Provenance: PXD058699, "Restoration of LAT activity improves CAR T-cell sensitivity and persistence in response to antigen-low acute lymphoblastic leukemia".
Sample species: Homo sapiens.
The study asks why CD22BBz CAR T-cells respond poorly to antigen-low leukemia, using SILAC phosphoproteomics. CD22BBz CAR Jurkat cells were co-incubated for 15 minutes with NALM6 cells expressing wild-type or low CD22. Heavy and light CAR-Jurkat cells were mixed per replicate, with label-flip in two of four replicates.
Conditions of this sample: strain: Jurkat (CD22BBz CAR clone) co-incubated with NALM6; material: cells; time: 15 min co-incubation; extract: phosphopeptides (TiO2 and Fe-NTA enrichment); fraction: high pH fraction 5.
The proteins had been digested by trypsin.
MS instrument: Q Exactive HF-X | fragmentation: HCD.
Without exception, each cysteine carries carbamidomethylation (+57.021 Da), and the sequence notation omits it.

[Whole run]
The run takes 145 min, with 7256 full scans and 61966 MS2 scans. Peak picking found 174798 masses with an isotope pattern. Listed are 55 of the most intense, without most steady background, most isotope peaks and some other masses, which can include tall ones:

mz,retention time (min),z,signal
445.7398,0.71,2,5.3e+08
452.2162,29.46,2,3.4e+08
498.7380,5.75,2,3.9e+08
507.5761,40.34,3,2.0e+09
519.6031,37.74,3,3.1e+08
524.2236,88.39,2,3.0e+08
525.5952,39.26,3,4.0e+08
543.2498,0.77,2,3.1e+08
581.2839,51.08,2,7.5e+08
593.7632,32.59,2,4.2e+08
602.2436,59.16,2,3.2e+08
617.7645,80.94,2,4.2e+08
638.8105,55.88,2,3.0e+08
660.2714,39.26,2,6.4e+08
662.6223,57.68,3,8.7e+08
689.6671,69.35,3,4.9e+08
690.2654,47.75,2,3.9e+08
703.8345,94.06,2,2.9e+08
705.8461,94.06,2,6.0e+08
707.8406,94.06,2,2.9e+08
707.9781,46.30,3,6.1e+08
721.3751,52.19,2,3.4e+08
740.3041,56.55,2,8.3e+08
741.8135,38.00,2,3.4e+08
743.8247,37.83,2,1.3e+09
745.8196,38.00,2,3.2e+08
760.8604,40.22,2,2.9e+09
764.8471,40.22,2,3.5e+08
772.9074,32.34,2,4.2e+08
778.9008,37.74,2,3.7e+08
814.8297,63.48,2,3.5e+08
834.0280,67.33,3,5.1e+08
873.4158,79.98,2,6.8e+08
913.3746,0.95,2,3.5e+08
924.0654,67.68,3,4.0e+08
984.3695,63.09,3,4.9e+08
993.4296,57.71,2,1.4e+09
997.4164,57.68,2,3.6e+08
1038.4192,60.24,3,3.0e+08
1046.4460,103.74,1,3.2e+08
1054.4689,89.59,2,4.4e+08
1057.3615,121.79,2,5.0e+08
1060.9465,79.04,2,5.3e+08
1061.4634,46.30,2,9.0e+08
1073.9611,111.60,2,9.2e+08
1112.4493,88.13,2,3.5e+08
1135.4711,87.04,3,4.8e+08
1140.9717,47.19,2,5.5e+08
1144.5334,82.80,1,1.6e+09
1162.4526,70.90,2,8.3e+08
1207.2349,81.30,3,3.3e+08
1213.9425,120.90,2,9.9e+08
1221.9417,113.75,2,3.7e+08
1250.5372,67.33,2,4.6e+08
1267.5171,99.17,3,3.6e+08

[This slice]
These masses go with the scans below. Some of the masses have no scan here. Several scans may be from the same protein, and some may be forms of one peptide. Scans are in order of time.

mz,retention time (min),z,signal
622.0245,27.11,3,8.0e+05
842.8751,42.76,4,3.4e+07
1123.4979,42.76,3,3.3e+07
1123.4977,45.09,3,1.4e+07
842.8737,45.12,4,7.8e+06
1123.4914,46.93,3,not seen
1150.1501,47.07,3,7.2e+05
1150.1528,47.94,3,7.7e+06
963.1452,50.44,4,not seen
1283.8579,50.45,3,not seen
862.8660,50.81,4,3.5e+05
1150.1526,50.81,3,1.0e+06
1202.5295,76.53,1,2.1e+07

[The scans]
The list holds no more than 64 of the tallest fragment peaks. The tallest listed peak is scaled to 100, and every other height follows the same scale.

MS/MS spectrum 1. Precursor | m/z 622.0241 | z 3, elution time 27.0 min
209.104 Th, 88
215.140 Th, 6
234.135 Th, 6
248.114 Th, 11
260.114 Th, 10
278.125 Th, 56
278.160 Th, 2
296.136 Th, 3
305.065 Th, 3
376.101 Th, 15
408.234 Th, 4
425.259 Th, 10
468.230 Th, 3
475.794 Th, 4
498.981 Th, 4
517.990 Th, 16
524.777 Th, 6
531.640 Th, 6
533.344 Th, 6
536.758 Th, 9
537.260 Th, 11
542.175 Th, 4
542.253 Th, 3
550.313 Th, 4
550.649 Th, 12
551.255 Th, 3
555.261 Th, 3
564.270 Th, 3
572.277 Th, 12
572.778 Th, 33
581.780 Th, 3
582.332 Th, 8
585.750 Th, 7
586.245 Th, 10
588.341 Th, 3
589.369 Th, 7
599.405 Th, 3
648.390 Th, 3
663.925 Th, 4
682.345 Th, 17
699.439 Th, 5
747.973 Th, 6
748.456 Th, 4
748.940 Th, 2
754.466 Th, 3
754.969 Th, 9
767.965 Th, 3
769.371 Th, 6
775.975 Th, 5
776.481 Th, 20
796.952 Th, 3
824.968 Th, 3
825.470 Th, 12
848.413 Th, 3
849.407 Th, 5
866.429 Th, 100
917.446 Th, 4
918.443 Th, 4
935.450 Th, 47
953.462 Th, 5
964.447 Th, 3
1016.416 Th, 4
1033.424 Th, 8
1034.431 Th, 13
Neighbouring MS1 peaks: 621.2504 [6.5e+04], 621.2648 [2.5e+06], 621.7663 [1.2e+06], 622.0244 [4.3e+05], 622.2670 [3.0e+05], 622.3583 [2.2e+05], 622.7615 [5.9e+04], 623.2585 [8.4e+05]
Interpretation: TLGPAEK[+4.0251]PPLR[+6.0201]R[+6.0201]S[+79.9663]PSR[+6.0201] (confidence 50%) or TLGPAEK[+4.0251]PPLR[+6.0201]R[+6.0201]SPS[+79.9663]R[+6.0201] (confidence 35%)
The peaks do not settle the modification site.
From: CapZ-interacting protein (RCSD1, Q6JBY9)
Matched peaks for the leading candidate: y14-H3PO4^2+ = 776.48 | y14^2+ = 825.47 | y14^3+ = 550.65 | y9^2+ = 582.33 | precursor-H3PO4^3+ = 589.37 | y9-H3PO4^2+ = 533.34 | y13^3+ = 531.64 | y13-H3PO4^2+ = 747.97 | b2 = 215.14 | y12-H3PO4^2+ = 699.44 | y11-H3PO4^2+ = 663.93 | y10-H3PO4^2+ = 599.41 | y13^2+ = 796.95 | y10^2+ = 648.39 | y15^3+ = 588.34

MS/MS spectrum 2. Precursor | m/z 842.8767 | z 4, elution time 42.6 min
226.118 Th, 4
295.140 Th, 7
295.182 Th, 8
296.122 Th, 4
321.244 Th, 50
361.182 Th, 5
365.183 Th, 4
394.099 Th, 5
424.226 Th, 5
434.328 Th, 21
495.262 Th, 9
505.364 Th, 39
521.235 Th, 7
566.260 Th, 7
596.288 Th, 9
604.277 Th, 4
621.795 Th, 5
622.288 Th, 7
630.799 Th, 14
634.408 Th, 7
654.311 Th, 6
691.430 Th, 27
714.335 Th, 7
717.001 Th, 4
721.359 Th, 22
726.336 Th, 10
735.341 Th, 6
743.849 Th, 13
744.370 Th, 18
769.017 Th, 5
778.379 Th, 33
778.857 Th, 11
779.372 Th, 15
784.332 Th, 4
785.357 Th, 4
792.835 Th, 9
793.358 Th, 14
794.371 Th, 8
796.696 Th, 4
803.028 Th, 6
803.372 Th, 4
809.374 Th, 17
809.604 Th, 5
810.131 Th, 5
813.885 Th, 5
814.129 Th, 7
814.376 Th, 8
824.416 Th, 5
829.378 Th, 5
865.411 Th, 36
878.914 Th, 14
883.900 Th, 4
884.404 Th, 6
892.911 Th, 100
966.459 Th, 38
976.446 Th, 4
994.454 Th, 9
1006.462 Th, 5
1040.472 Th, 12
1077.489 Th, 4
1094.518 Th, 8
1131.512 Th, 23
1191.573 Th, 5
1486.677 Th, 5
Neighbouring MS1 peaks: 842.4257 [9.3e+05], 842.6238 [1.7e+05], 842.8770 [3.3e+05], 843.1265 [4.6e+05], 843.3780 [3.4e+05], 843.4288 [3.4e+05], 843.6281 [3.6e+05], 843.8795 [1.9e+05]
Interpretation: R[+6.0201]SSEEVDGQHPAQEEVPES[+79.9663]PQTSGPEAENR[+6.0201] (confidence 99%)
From: CapZ-interacting protein (RCSD1, Q6JBY9)
Matched peaks: b16^2+ = 892.91 | y9 = 966.46 | y8 = 865.41 | y7 = 778.38 | b10 = 1131.51 | y6 = 721.36 | b7 = 809.37 | y12-H3PO4^2+ = 630.80 | y14-H3PO4^2+ = 743.85 | b19-H3PO4^2+ = 1040.47 | b14^2+ = 778.86 | y14^2+ = 792.84 | y11^2+ = 596.29 | b9 = 994.45 | y4 = 495.26 | y10 = 1094.52 | y2 = 295.18 | b10^2+ = 566.26 | b13^2+ = 714.34 | int. PAQEEV = 654.31 | b16-NH3^2+ = 884.40 | y6^2+ = 361.18 | y11 = 1191.57 | y14-H3PO4 = 1486.68 | y3 = 424.23 | int. PES[+79.9663] = 394.10 | y10-NH3 = 1077.49 | b16-H2O^2+ = 883.90 | int. PQ = 226.12 | b9-H2O = 976.45

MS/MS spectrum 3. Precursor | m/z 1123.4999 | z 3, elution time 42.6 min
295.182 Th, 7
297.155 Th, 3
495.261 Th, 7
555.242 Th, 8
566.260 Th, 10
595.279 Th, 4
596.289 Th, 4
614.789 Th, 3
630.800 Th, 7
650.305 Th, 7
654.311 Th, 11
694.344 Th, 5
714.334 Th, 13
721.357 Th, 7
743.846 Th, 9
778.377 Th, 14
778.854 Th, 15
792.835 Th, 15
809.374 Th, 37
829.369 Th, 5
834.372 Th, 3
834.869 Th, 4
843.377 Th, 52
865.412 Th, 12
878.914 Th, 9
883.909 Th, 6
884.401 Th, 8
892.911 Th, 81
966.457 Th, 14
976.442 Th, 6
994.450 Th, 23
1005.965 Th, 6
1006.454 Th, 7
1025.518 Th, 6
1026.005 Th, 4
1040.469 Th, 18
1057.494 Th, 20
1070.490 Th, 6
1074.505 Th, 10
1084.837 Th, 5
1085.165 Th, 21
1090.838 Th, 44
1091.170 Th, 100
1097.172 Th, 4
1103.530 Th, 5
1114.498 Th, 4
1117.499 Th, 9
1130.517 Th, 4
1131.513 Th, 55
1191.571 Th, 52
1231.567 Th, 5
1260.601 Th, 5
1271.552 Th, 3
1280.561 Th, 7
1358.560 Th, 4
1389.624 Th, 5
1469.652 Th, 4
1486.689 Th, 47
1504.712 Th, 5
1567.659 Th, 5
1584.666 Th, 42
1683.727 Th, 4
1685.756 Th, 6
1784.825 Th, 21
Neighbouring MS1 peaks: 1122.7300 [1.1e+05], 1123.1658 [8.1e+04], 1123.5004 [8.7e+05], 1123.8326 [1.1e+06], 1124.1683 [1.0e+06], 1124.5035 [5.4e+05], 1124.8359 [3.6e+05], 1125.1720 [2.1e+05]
Same neutral mass as scan 2, at another charge and at about the same time. The peaks in common include that scan's y4, y6, y7, y8, y9, y11, y11^2+ and y14^2+.
Interpretation: R[+6.0201]SSEEVDGQHPAQEEVPES[+79.9663]PQTSGPEAENR[+6.0201] (confidence 99%)
From: CapZ-interacting protein (RCSD1, Q6JBY9)
Matched peaks: precursor-H3PO4^3+ isotope = 1091.17 | b16^2+ = 892.91 | b10 = 1131.51 | b15^2+ = 843.38 | y11 = 1191.57 | y14-H3PO4 = 1486.69 | precursor-H3PO4^3+ = 1090.84 | y14 = 1584.67 | b7 = 809.37 | b9 = 994.45 | b16 = 1784.83 | b19-H3PO4^2+ = 1040.47 | b14^2+ = 778.85 | y14^2+ = 792.84 | y9 = 966.46 | y7 = 778.38 | b13^2+ = 714.33 | y8 = 865.41 | int. PAQEEV = 654.31 | b10^2+ = 566.26 | y14-H3PO4^2+ = 743.85 | precursor-H2O^3+ = 1117.50 | int. PAQEE = 555.24 | b16-NH3^2+ = 884.40 | y4 = 495.26 | b12^2+ = 650.31 | y2 = 295.18 | y6 = 721.36 | y23^2+ = 1280.56 | y12-H3PO4^2+ = 630.80 | b18^2+ = 1005.97 | y20-H3PO4^2+ = 1070.49 | b15 = 1685.76 | b9-H2O = 976.44 | b16-H2O^2+ = 883.91 | y23-H3PO4^2+ = 1231.57 | y12-H3PO4 = 1260.60 | b6 = 694.34 | y13-H3PO4 = 1389.62 | b15-NH3^2+ = 834.87 | y11^2+ = 596.29 | b5 = 595.28 | y15 = 1683.73 | y12 = 1358.56 | b11^2+ = 614.79 | y23-H2O^2+ = 1271.55 | b15-H2O^2+ = 834.37 | int. PAQ = 297.16

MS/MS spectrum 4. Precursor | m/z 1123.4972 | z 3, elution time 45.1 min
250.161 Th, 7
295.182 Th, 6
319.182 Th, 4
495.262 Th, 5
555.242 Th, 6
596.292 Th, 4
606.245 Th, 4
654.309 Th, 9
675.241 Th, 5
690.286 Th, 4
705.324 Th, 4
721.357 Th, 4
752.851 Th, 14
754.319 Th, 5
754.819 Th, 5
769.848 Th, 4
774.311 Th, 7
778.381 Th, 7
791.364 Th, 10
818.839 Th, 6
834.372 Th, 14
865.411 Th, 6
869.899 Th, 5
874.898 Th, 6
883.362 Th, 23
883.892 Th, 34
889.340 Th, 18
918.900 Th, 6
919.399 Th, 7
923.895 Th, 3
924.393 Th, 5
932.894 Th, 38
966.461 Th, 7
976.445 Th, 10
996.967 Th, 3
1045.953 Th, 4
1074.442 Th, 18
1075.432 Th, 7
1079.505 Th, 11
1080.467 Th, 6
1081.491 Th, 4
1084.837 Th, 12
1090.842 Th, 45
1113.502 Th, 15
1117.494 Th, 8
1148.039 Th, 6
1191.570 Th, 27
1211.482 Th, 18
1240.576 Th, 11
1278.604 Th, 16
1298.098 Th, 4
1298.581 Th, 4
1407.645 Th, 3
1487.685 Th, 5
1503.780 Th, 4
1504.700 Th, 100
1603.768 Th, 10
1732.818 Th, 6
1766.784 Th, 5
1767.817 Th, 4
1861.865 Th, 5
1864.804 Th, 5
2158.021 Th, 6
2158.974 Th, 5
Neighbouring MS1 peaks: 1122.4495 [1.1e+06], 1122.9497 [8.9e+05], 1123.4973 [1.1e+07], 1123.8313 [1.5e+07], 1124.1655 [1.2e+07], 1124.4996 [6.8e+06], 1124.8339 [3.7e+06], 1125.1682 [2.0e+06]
Same neutral mass as scan 2, in a different charge state, but 3 min later. A modification may sit on another residue here, which would move the fragments between the two sites. Recurring here: scan 2's y2, y4, y6, y7, y8, y9, y11 and y11^2+.
Interpretation: R[+6.0201]SS[+79.9663]EEVDGQHPAQEEVPESPQTSGPEAENR[+6.0201] (confidence 85%) or R[+6.0201]S[+79.9663]SEEVDGQHPAQEEVPESPQTSGPEAENR[+6.0201] (confidence 15%)
The peaks do not settle the modification site.
From: CapZ-interacting protein (RCSD1, Q6JBY9)
Matched peaks for the leading candidate: y14 = 1504.70 | precursor-H3PO4^3+ = 1090.84 | b16^2+ = 932.89 | y11 = 1191.57 | b15^2+ = 883.36 | b10 = 1211.48 | b7 = 889.34 | y12 = 1278.60 | b10-H3PO4 = 1113.50 | b15-H3PO4^2+ = 834.37 | y14^2+ = 752.85 | y20^2+ = 1079.51 | y23^2+ = 1240.58 | b9-H3PO4 = 976.45 | b7-H3PO4 = 791.36 | y15 = 1603.77 | int. PAQEEV = 654.31 | precursor-H2O^3+ = 1117.49 | y7 = 778.38 | b6 = 774.31 | b2 = 250.16 | y9 = 966.46 | y8 = 865.41 | y21^2+ = 1148.04 | y2 = 295.18 | y20 = 2158.02 | b14^2+ = 818.84 | int. PAQEE = 555.24 | y16 = 1732.82 | b13^2+ isotope = 754.82 | b13^2+ = 754.32 | b5 = 675.24 | b16-H2O^2+ isotope = 924.39 | y17 = 1861.87 | y4 = 495.26 | y14-NH3 = 1487.69 | y24^2+ = 1298.10 | b10^2+ = 606.25 | y6 = 721.36 | b18^2+ = 1045.95 | b3-H3PO4 = 319.18 | y11^2+ = 596.29 | b12^2+ = 690.29 | b13-H3PO4^2+ = 705.32 | b14-H3PO4^2+ = 769.85 | b16-H2O^2+ = 923.90 | y13 = 1407.65

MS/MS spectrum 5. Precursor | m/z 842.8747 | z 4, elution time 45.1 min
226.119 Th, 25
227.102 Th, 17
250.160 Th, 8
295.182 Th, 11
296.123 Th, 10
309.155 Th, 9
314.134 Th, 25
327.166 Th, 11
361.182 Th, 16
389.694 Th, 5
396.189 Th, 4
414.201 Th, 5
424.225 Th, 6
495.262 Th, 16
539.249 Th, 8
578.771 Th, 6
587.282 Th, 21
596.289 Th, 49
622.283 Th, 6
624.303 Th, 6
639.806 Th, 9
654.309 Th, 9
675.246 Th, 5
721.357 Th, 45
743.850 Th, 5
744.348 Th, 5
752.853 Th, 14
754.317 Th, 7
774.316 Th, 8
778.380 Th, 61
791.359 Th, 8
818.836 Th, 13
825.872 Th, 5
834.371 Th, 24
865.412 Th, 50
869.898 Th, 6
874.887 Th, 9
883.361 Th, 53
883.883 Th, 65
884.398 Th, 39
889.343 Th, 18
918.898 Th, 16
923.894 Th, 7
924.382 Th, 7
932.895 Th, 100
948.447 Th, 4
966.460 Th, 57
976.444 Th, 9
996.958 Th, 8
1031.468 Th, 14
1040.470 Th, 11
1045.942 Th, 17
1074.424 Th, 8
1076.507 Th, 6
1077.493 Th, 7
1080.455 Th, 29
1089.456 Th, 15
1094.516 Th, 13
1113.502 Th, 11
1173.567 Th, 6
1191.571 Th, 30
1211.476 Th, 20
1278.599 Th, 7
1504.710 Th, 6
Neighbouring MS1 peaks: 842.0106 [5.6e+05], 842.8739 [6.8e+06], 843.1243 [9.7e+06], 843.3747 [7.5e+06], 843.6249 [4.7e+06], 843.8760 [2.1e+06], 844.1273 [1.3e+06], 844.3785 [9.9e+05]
Same neutral mass as scan 4, at another charge and at about the same time. Recurring here: that scan's y7, y8, y9, y11, y11^2+, y12, y14 and y14^2+.
Interpretation: R[+6.0201]SS[+79.9663]EEVDGQHPAQEEVPESPQTSGPEAENR[+6.0201] (confidence 85%) or R[+6.0201]S[+79.9663]SEEVDGQHPAQEEVPESPQTSGPEAENR[+6.0201] (confidence 15%)
The peaks do not settle the modification site.
From: CapZ-interacting protein (RCSD1, Q6JBY9)
Matched peaks for the leading candidate: b16^2+ = 932.90 | y7 = 778.38 | y9 = 966.46 | b15^2+ = 883.36 | y8 = 865.41 | y11^2+ = 596.29 | y6 = 721.36 | y11 = 1191.57 | b19-H2O^2+ = 1080.46 | int. PES = 314.13 | int. PQ = 226.12 | b15-H3PO4^2+ = 834.37 | y11-H2O^2+ = 587.28 | b10 = 1211.48 | b7 = 889.34 | int. PE = 227.10 | b18^2+ = 1045.94 | y4 = 495.26 | y6^2+ = 361.18 | b19^2+ = 1089.46 | y14^2+ = 752.85 | y10 = 1094.52 | b14^2+ = 818.84 | b10-H3PO4 = 1113.50 | int. PQT = 327.17 | b19-H3PO4^2+ = 1040.47 | y2 = 295.18 | int. PES-H2O = 296.12 | y12^2+ = 639.81 | b9-H3PO4 = 976.44 | int. PQT-H2O = 309.16 | int. PAQEEV = 654.31 | y10-NH3^2+ = 539.25 | b18-H3PO4^2+ = 996.96 | b7-H3PO4 = 791.36 | b2 = 250.16 | b9 = 1074.42 | b6 = 774.32 | b16-NH3^2+ = 924.38 | y10-NH3 = 1077.49 | b13^2+ = 754.32 | b16-H2O^2+ = 923.89 | y12 = 1278.60 | y3 = 424.23 | y14 = 1504.71 | y10-H2O = 1076.51 | y5 = 624.30 | y11-H2O = 1173.57 | int. SPQT = 414.20 | y14-H2O^2+ isotope = 744.35 | y14-H2O^2+ = 743.85 | b5 = 675.25 | y7^2+ = 389.69 | b7-H3PO4^2+ = 396.19 | y9-H2O = 948.45

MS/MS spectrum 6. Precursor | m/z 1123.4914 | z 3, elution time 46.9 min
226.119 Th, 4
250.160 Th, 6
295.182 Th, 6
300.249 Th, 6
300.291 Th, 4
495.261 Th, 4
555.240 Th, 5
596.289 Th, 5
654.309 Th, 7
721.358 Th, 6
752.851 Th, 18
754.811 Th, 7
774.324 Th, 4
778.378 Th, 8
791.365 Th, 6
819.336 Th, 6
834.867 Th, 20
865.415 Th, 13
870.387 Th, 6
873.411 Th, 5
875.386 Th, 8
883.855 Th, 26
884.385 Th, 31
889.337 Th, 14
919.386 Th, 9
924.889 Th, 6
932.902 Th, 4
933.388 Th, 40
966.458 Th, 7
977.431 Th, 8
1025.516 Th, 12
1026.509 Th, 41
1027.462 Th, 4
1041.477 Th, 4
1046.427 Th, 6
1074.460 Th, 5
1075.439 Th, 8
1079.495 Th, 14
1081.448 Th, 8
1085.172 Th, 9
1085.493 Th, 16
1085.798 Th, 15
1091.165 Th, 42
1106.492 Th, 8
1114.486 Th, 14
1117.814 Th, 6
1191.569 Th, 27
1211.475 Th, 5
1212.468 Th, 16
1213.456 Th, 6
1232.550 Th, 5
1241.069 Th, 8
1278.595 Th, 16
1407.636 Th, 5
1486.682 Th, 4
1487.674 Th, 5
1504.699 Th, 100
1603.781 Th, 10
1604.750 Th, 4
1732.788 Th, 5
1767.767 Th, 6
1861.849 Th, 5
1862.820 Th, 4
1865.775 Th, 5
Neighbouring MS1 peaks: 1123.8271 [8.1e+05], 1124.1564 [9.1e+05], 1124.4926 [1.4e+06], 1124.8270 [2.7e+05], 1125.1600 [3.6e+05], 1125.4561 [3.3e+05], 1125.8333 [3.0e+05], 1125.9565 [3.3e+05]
The same neutral mass as scan 5, in a different charge state, but 2 min later. Shared peaks include that scan's y7, y8, y9, y11, y11^2+, y12, y14 and y14^2+.
Interpretation: R[+6.0201]SS[+79.9663]EEVDGQHPAQEEVPESPQTSGPEAENR[+6.0201] (confidence 80%) or R[+6.0201]S[+79.9663]SEEVDGQHPAQEEVPESPQTSGPEAENR[+6.0201] (confidence 20%)
The peaks do not settle the modification site.
From: CapZ-interacting protein (RCSD1, Q6JBY9)
Matched peaks for the leading candidate: y14 = 1504.70 | y11 = 1191.57 | y14^2+ = 752.85 | y12 = 1278.60 | b7 = 889.34 | y20^2+ = 1079.50 | y8 = 865.42 | y15 = 1603.78 | y7 = 778.38 | int. PAQEEV = 654.31 | y9 = 966.46 | b7-H3PO4 = 791.37 | y2 = 295.18 | precursor-NH3^3+ = 1117.81 | b2 = 250.16 | y6 = 721.36 | b10 = 1211.48 | int. PAQEE = 555.24 | y13 = 1407.64 | y14-NH3 = 1487.67 | y11^2+ = 596.29 | y16 = 1732.79 | y17 = 1861.85 | b16^2+ = 932.90 | y4 = 495.26 | int. PQ = 226.12 | y14-H2O = 1486.68

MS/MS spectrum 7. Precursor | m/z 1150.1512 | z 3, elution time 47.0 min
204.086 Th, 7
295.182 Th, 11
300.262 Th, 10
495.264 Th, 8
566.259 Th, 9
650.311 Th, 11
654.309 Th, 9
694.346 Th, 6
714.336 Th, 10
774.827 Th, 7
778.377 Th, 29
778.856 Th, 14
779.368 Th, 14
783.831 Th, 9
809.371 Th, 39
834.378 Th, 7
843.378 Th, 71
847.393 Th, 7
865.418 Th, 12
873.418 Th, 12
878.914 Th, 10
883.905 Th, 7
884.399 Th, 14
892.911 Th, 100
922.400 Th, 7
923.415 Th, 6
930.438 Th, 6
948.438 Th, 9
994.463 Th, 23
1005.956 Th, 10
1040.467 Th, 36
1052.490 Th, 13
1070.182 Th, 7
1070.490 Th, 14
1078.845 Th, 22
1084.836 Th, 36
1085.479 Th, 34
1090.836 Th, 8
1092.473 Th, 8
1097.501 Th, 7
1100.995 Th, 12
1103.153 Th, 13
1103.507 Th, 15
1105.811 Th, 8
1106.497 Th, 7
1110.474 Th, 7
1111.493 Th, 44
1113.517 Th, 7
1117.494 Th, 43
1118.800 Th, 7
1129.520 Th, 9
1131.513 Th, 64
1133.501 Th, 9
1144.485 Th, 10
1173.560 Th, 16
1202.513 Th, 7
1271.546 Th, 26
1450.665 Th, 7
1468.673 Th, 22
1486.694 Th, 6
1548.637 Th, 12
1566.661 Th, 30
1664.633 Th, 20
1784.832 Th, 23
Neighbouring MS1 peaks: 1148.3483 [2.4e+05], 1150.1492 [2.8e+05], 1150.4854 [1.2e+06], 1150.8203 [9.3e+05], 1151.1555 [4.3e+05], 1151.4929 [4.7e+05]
Compared with scan 3, this peptide measures about 79.95 Da heavier. The peaks in common include scan 3's b15^2+, b16, b16^2+, b18^2+, y2, y4, y7 and y8. Moved by the same mass: scan 3's y11 to 1271.55, y14 to 1664.63.
Interpretation: R[+6.0201]SSEEVDGQHPAQEEVPES[+79.9663]PQT[+79.9663]SGPEAENR[+6.0201] (confidence 75%) or R[+6.0201]SSEEVDGQHPAQEEVPES[+79.9663]PQTS[+79.9663]GPEAENR[+6.0201] (confidence 25%)
The peaks do not settle the modification site.
From: CapZ-interacting protein (RCSD1, Q6JBY9)
Matched peaks for the leading candidate: b16^2+ = 892.91 | b15^2+ = 843.38 | b10 = 1131.51 | precursor-H3PO4^3+ = 1117.49 | b7 = 809.37 | b19-H3PO4^2+ = 1040.47 | y14-H3PO4 = 1566.66 | y7 = 778.38 | y11 = 1271.55 | b9 = 994.46 | b16 = 1784.83 | y14 = 1664.63 | y11-H3PO4 = 1173.56 | b14^2+ = 778.86 | b16-NH3^2+ = 884.40 | y8 = 865.42 | b12^2+ = 650.31 | y2 = 295.18 | precursor-NH3^3+ = 1144.49 | b18^2+ = 1005.96 | b13^2+ = 714.34 | y14-H3PO4^2+ = 783.83 | y9-H3PO4 = 948.44 | int. PAQEEV = 654.31 | b10^2+ = 566.26 | y4 = 495.26 | y20-H3PO4^2+ = 1110.47 | b10-H2O = 1113.52 | y8-H2O = 847.39 | b16-H2O^2+ = 883.91 | b15-H2O^2+ = 834.38 | b6 = 694.35

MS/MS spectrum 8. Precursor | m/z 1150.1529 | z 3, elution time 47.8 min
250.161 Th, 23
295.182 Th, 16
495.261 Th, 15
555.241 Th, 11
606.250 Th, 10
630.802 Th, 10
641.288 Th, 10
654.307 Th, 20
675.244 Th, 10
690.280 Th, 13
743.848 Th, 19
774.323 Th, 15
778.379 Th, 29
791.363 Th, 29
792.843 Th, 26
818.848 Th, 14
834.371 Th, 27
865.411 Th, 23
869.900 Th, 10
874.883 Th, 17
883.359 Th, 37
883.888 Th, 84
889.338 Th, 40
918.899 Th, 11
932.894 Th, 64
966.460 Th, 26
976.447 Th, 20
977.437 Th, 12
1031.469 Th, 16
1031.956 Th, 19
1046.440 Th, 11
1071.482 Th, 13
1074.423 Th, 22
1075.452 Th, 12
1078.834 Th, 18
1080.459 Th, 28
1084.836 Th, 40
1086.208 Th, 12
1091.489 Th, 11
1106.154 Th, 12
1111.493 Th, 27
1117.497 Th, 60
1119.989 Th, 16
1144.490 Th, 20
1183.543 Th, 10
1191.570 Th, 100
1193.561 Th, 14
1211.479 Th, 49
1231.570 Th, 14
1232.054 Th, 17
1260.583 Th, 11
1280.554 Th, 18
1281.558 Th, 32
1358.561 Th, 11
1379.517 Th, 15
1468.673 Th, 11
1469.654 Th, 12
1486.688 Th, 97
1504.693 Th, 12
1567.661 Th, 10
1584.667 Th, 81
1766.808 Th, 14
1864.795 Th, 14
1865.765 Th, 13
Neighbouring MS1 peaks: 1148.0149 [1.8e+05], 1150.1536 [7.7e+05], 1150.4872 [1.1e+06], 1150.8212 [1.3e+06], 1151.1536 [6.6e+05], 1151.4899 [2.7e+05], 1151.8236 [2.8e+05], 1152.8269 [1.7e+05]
Relative to scan 3, this peptide measures about 79.96 Da heavier. Recurring here: that scan's y7, y8, y9, y11, y12, y14, y14^2+ and y23^2+. Moved by the same mass, divided by the ion's charge: that scan's b5 to 675.24, b7 to 889.34, b9 to 1074.42, b10 to 1211.48, b10^2+ to 606.25.
Interpretation: R[+6.0201]SS[+79.9663]EEVDGQHPAQEEVPES[+79.9663]PQTSGPEAENR[+6.0201] (confidence 75%) or R[+6.0201]S[+79.9663]SEEVDGQHPAQEEVPES[+79.9663]PQTSGPEAENR[+6.0201] (confidence 25%)
The peaks do not settle the modification site.
From: CapZ-interacting protein (RCSD1, Q6JBY9)
Matched peaks for the leading candidate: y11 = 1191.57 | y14-H3PO4 = 1486.69 | y14 = 1584.67 | b16^2+ = 932.89 | precursor-H3PO4^3+ = 1117.50 | b10 = 1211.48 | b7 = 889.34 | b15^2+ = 883.36 | b7-H3PO4 = 791.36 | y7 = 778.38 | b19-H3PO4^2+ = 1080.46 | b15-H3PO4^2+ = 834.37 | y9 = 966.46 | y14^2+ = 792.84 | b2 = 250.16 | y8 = 865.41 | b9 = 1074.42 | int. PAQEEV = 654.31 | b9-H3PO4 = 976.45 | y14-H3PO4^2+ = 743.85 | y23^2+ = 1280.55 | y2 = 295.18 | y4 = 495.26 | b16-H3PO4 = 1766.81 | y23-H3PO4^2+ = 1231.57 | b16 = 1864.80 | b14^2+ = 818.85 | b12^2+ = 690.28 | int. PAQEE = 555.24 | y12 = 1358.56 | y12-H3PO4 = 1260.58 | y12-H3PO4^2+ = 630.80 | b5 = 675.24 | b10^2+ = 606.25

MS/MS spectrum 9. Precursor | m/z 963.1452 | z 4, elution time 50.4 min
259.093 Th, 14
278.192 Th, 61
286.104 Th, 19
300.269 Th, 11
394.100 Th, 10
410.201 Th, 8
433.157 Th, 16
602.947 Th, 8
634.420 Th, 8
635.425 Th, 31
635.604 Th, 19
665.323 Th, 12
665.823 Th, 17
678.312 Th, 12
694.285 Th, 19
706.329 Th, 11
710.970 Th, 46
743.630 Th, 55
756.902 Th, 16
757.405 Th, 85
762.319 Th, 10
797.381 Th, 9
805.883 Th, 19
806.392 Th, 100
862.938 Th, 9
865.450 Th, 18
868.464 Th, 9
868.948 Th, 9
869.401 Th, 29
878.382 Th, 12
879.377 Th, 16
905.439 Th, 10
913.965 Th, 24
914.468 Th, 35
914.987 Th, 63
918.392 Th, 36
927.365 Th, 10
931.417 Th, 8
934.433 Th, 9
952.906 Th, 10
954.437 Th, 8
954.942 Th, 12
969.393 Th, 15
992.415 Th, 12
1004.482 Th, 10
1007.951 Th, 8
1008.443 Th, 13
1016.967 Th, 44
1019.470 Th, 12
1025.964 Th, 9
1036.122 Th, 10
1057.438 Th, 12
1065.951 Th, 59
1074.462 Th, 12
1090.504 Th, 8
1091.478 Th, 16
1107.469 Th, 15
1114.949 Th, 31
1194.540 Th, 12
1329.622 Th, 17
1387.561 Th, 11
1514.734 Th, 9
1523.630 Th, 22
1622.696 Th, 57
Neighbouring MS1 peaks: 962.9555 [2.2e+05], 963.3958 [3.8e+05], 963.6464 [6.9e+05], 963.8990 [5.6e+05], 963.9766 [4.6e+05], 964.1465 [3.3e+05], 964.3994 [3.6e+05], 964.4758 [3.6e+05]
Interpretation: SSEEVDGQHPAQEEVPES[+79.9663]PQTSGPEAENR[+6.0201]CGS[+79.9663]PR[+6.0201] (confidence 35%) or SSEEVDGQHPAQEEVPES[+79.9663]PQTS[+79.9663]GPEAENR[+6.0201]CGSPR[+6.0201] (confidence 5%) or SSEEVDGQHPAQEEVPESPQTS[+79.9663]GPEAENR[+6.0201]CGS[+79.9663]PR[+6.0201] (confidence 5%) or anything else (confidence 55%)
The peaks do not settle the modification site.
From: CapZ-interacting protein (RCSD1, Q6JBY9), if the peptide is right
Matched peaks for the leading candidate: y2 = 278.19 | b15 = 1622.70 | b14 = 1523.63 | b3-H2O = 286.10 | b4 = 433.16 | b9 = 969.39 | b14^2+ = 762.32

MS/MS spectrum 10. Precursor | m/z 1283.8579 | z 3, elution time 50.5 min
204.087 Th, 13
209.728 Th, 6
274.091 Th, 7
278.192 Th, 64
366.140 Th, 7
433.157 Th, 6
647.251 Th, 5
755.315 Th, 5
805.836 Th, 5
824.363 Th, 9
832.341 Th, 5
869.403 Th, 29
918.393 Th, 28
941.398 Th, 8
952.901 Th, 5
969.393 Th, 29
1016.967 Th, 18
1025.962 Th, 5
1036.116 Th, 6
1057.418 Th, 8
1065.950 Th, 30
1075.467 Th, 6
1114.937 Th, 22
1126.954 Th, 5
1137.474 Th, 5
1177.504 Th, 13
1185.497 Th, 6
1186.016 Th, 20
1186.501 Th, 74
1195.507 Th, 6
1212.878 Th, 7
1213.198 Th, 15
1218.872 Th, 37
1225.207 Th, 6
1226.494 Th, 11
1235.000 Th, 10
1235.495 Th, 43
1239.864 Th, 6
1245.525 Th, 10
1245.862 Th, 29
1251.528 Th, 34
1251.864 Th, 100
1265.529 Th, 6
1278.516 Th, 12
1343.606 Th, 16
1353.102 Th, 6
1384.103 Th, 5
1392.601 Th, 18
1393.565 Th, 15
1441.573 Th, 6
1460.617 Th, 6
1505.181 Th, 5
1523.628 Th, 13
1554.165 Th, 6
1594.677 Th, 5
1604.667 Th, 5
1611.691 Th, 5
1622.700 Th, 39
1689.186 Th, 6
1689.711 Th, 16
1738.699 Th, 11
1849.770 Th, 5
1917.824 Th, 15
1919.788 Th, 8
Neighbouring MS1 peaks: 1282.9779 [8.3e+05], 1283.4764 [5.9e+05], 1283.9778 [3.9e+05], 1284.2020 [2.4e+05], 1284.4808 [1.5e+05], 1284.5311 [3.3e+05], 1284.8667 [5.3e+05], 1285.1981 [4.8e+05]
Interpretation: SSEEVDGQHPAQEEVPES[+79.9663]PQTSGPEAENR[+6.0201]CGS[+79.9663]PR[+6.0201] (confidence 45%) or SSEEVDGQHPAQEEVPESPQTS[+79.9663]GPEAENR[+6.0201]CGS[+79.9663]PR[+6.0201] (confidence 25%) or SSEEVDGQHPAQEEVPESPQT[+79.9663]SGPEAENR[+6.0201]CGS[+79.9663]PR[+6.0201] (confidence 15%)
The peaks do not settle the modification site.
From: CapZ-interacting protein (RCSD1, Q6JBY9)
Matched peaks for the leading candidate: y2 = 278.19 | b15 = 1622.70 | b9 = 969.39 | b18-H3PO4 = 1917.82 | b14 = 1523.63 | b23-NH3^2+ = 1235.00 | y6 = 824.36 | y18-NH3^2+ = 1057.42 | a9 = 941.40 | b4 = 433.16 | b12 = 1265.53 | b6 = 647.25 | b15-H2O = 1604.67 | b11 = 1137.47 | b8 = 832.34 | b29^2+ = 1594.68

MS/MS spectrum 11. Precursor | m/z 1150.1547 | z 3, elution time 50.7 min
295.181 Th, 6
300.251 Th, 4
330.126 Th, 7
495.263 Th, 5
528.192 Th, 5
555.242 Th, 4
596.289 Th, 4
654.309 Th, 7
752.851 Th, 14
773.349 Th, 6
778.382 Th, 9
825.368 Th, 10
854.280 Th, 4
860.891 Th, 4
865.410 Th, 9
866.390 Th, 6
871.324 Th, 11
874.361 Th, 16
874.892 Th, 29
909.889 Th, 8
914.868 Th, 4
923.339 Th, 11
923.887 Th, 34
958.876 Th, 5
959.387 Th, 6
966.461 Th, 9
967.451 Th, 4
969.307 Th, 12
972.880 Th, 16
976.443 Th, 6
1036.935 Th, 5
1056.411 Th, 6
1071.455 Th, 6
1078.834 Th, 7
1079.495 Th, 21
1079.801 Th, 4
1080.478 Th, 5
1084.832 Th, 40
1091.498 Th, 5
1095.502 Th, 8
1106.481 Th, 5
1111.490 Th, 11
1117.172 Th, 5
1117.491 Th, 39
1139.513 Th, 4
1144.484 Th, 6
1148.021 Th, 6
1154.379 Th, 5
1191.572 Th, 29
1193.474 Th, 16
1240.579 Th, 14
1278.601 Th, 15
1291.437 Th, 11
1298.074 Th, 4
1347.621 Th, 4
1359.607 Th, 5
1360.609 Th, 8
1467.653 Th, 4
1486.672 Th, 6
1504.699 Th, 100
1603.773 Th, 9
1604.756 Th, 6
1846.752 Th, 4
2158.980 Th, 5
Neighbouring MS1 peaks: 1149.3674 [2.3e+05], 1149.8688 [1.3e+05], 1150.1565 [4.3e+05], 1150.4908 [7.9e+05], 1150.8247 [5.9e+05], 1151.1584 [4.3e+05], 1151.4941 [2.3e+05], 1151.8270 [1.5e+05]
Relative to scan 3, the neutral mass is about 79.96 Da heavier. Recurring here: that scan's y2, y4, y7, y8, y9, y11 and y11^2+.
Interpretation: R[+6.0201]S[+79.9663]S[+79.9663]EEVDGQHPAQEEVPESPQTSGPEAENR[+6.0201] (confidence 99%)
From: CapZ-interacting protein (RCSD1, Q6JBY9)
Matched peaks: y14 = 1504.70 | precursor-H3PO4^3+ = 1117.49 | b16-H3PO4^2+ = 923.89 | y11 = 1191.57 | y20^2+ = 1079.50 | b15-H3PO4^2+ = 874.36 | b16^2+ = 972.88 | b10-H3PO4 = 1193.47 | y12 = 1278.60 | y23^2+ = 1240.58 | y14^2+ = 752.85 | b7 = 969.31 | b7-H3PO4 = 871.32 | b15^2+ = 923.34 | b10 = 1291.44 | y15 = 1603.77 | y9 = 966.46 | y7 = 778.38 | y8 = 865.41 | int. PAQEEV = 654.31 | b2 = 330.13 | b9-H3PO4 = 1056.41 | y2 = 295.18 | y14-H2O = 1486.67 | y21^2+ = 1148.02 | precursor-NH3^3+ = 1144.48 | y4 = 495.26 | b4-H3PO4 = 528.19 | b9 = 1154.38 | b18-H3PO4^2+ = 1036.94 | y11^2+ = 596.29 | y24^2+ = 1298.07 | y27-H2O^2+ = 1467.65 | b6 = 854.28 | y25^2+ = 1347.62 | y21-NH3^2+ = 1139.51 | b16-H3PO4 = 1846.75 | int. PAQEE = 555.24

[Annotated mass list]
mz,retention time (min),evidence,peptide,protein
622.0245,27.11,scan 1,TLGPAEK[+4.0251]PPLR[+6.0201]R[+6.0201]S[+79.9663]PSR[+6.0201] (site uncertain),RCSD1
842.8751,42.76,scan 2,R[+6.0201]SSEEVDGQHPAQEEVPES[+79.9663]PQTSGPEAENR[+6.0201],RCSD1
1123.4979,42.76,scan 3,R[+6.0201]SSEEVDGQHPAQEEVPES[+79.9663]PQTSGPEAENR[+6.0201],RCSD1
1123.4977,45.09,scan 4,R[+6.0201]SS[+79.9663]EEVDGQHPAQEEVPESPQTSGPEAENR[+6.0201] (site uncertain),RCSD1
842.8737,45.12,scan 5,R[+6.0201]SS[+79.9663]EEVDGQHPAQEEVPESPQTSGPEAENR[+6.0201] (site uncertain),RCSD1
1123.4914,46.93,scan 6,R[+6.0201]SS[+79.9663]EEVDGQHPAQEEVPESPQTSGPEAENR[+6.0201] (site uncertain),RCSD1
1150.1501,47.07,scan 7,R[+6.0201]SSEEVDGQHPAQEEVPES[+79.9663]PQT[+79.9663]SGPEAENR[+6.0201] (site uncertain),RCSD1
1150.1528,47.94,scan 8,R[+6.0201]SS[+79.9663]EEVDGQHPAQEEVPES[+79.9663]PQTSGPEAENR[+6.0201] (site uncertain),RCSD1
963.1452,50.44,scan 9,SSEEVDGQHPAQEEVPES[+79.9663]PQTSGPEAENR[+6.0201]CGS[+79.9663]PR[+6.0201] (only a guess),"RCSD1, if the peptide is right"
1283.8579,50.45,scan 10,SSEEVDGQHPAQEEVPES[+79.9663]PQTSGPEAENR[+6.0201]CGS[+79.9663]PR[+6.0201] (site uncertain),RCSD1
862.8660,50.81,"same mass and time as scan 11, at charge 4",R[+6.0201]S[+79.9663]S[+79.9663]EEVDGQHPAQEEVPESPQTSGPEAENR[+6.0201],RCSD1
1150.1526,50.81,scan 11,R[+6.0201]S[+79.9663]S[+79.9663]EEVDGQHPAQEEVPESPQTSGPEAENR[+6.0201],RCSD1
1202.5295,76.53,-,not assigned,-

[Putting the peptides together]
- Scans 1, 2, 3, 4, 5, 6, 7, 8, 10 and 11: 3 peptides of CapZ-interacting protein (RCSD1, Q6JBY9). These scans cover residues 230-245 and 266-300 of its 416 residues. Scan 9 may belong here too.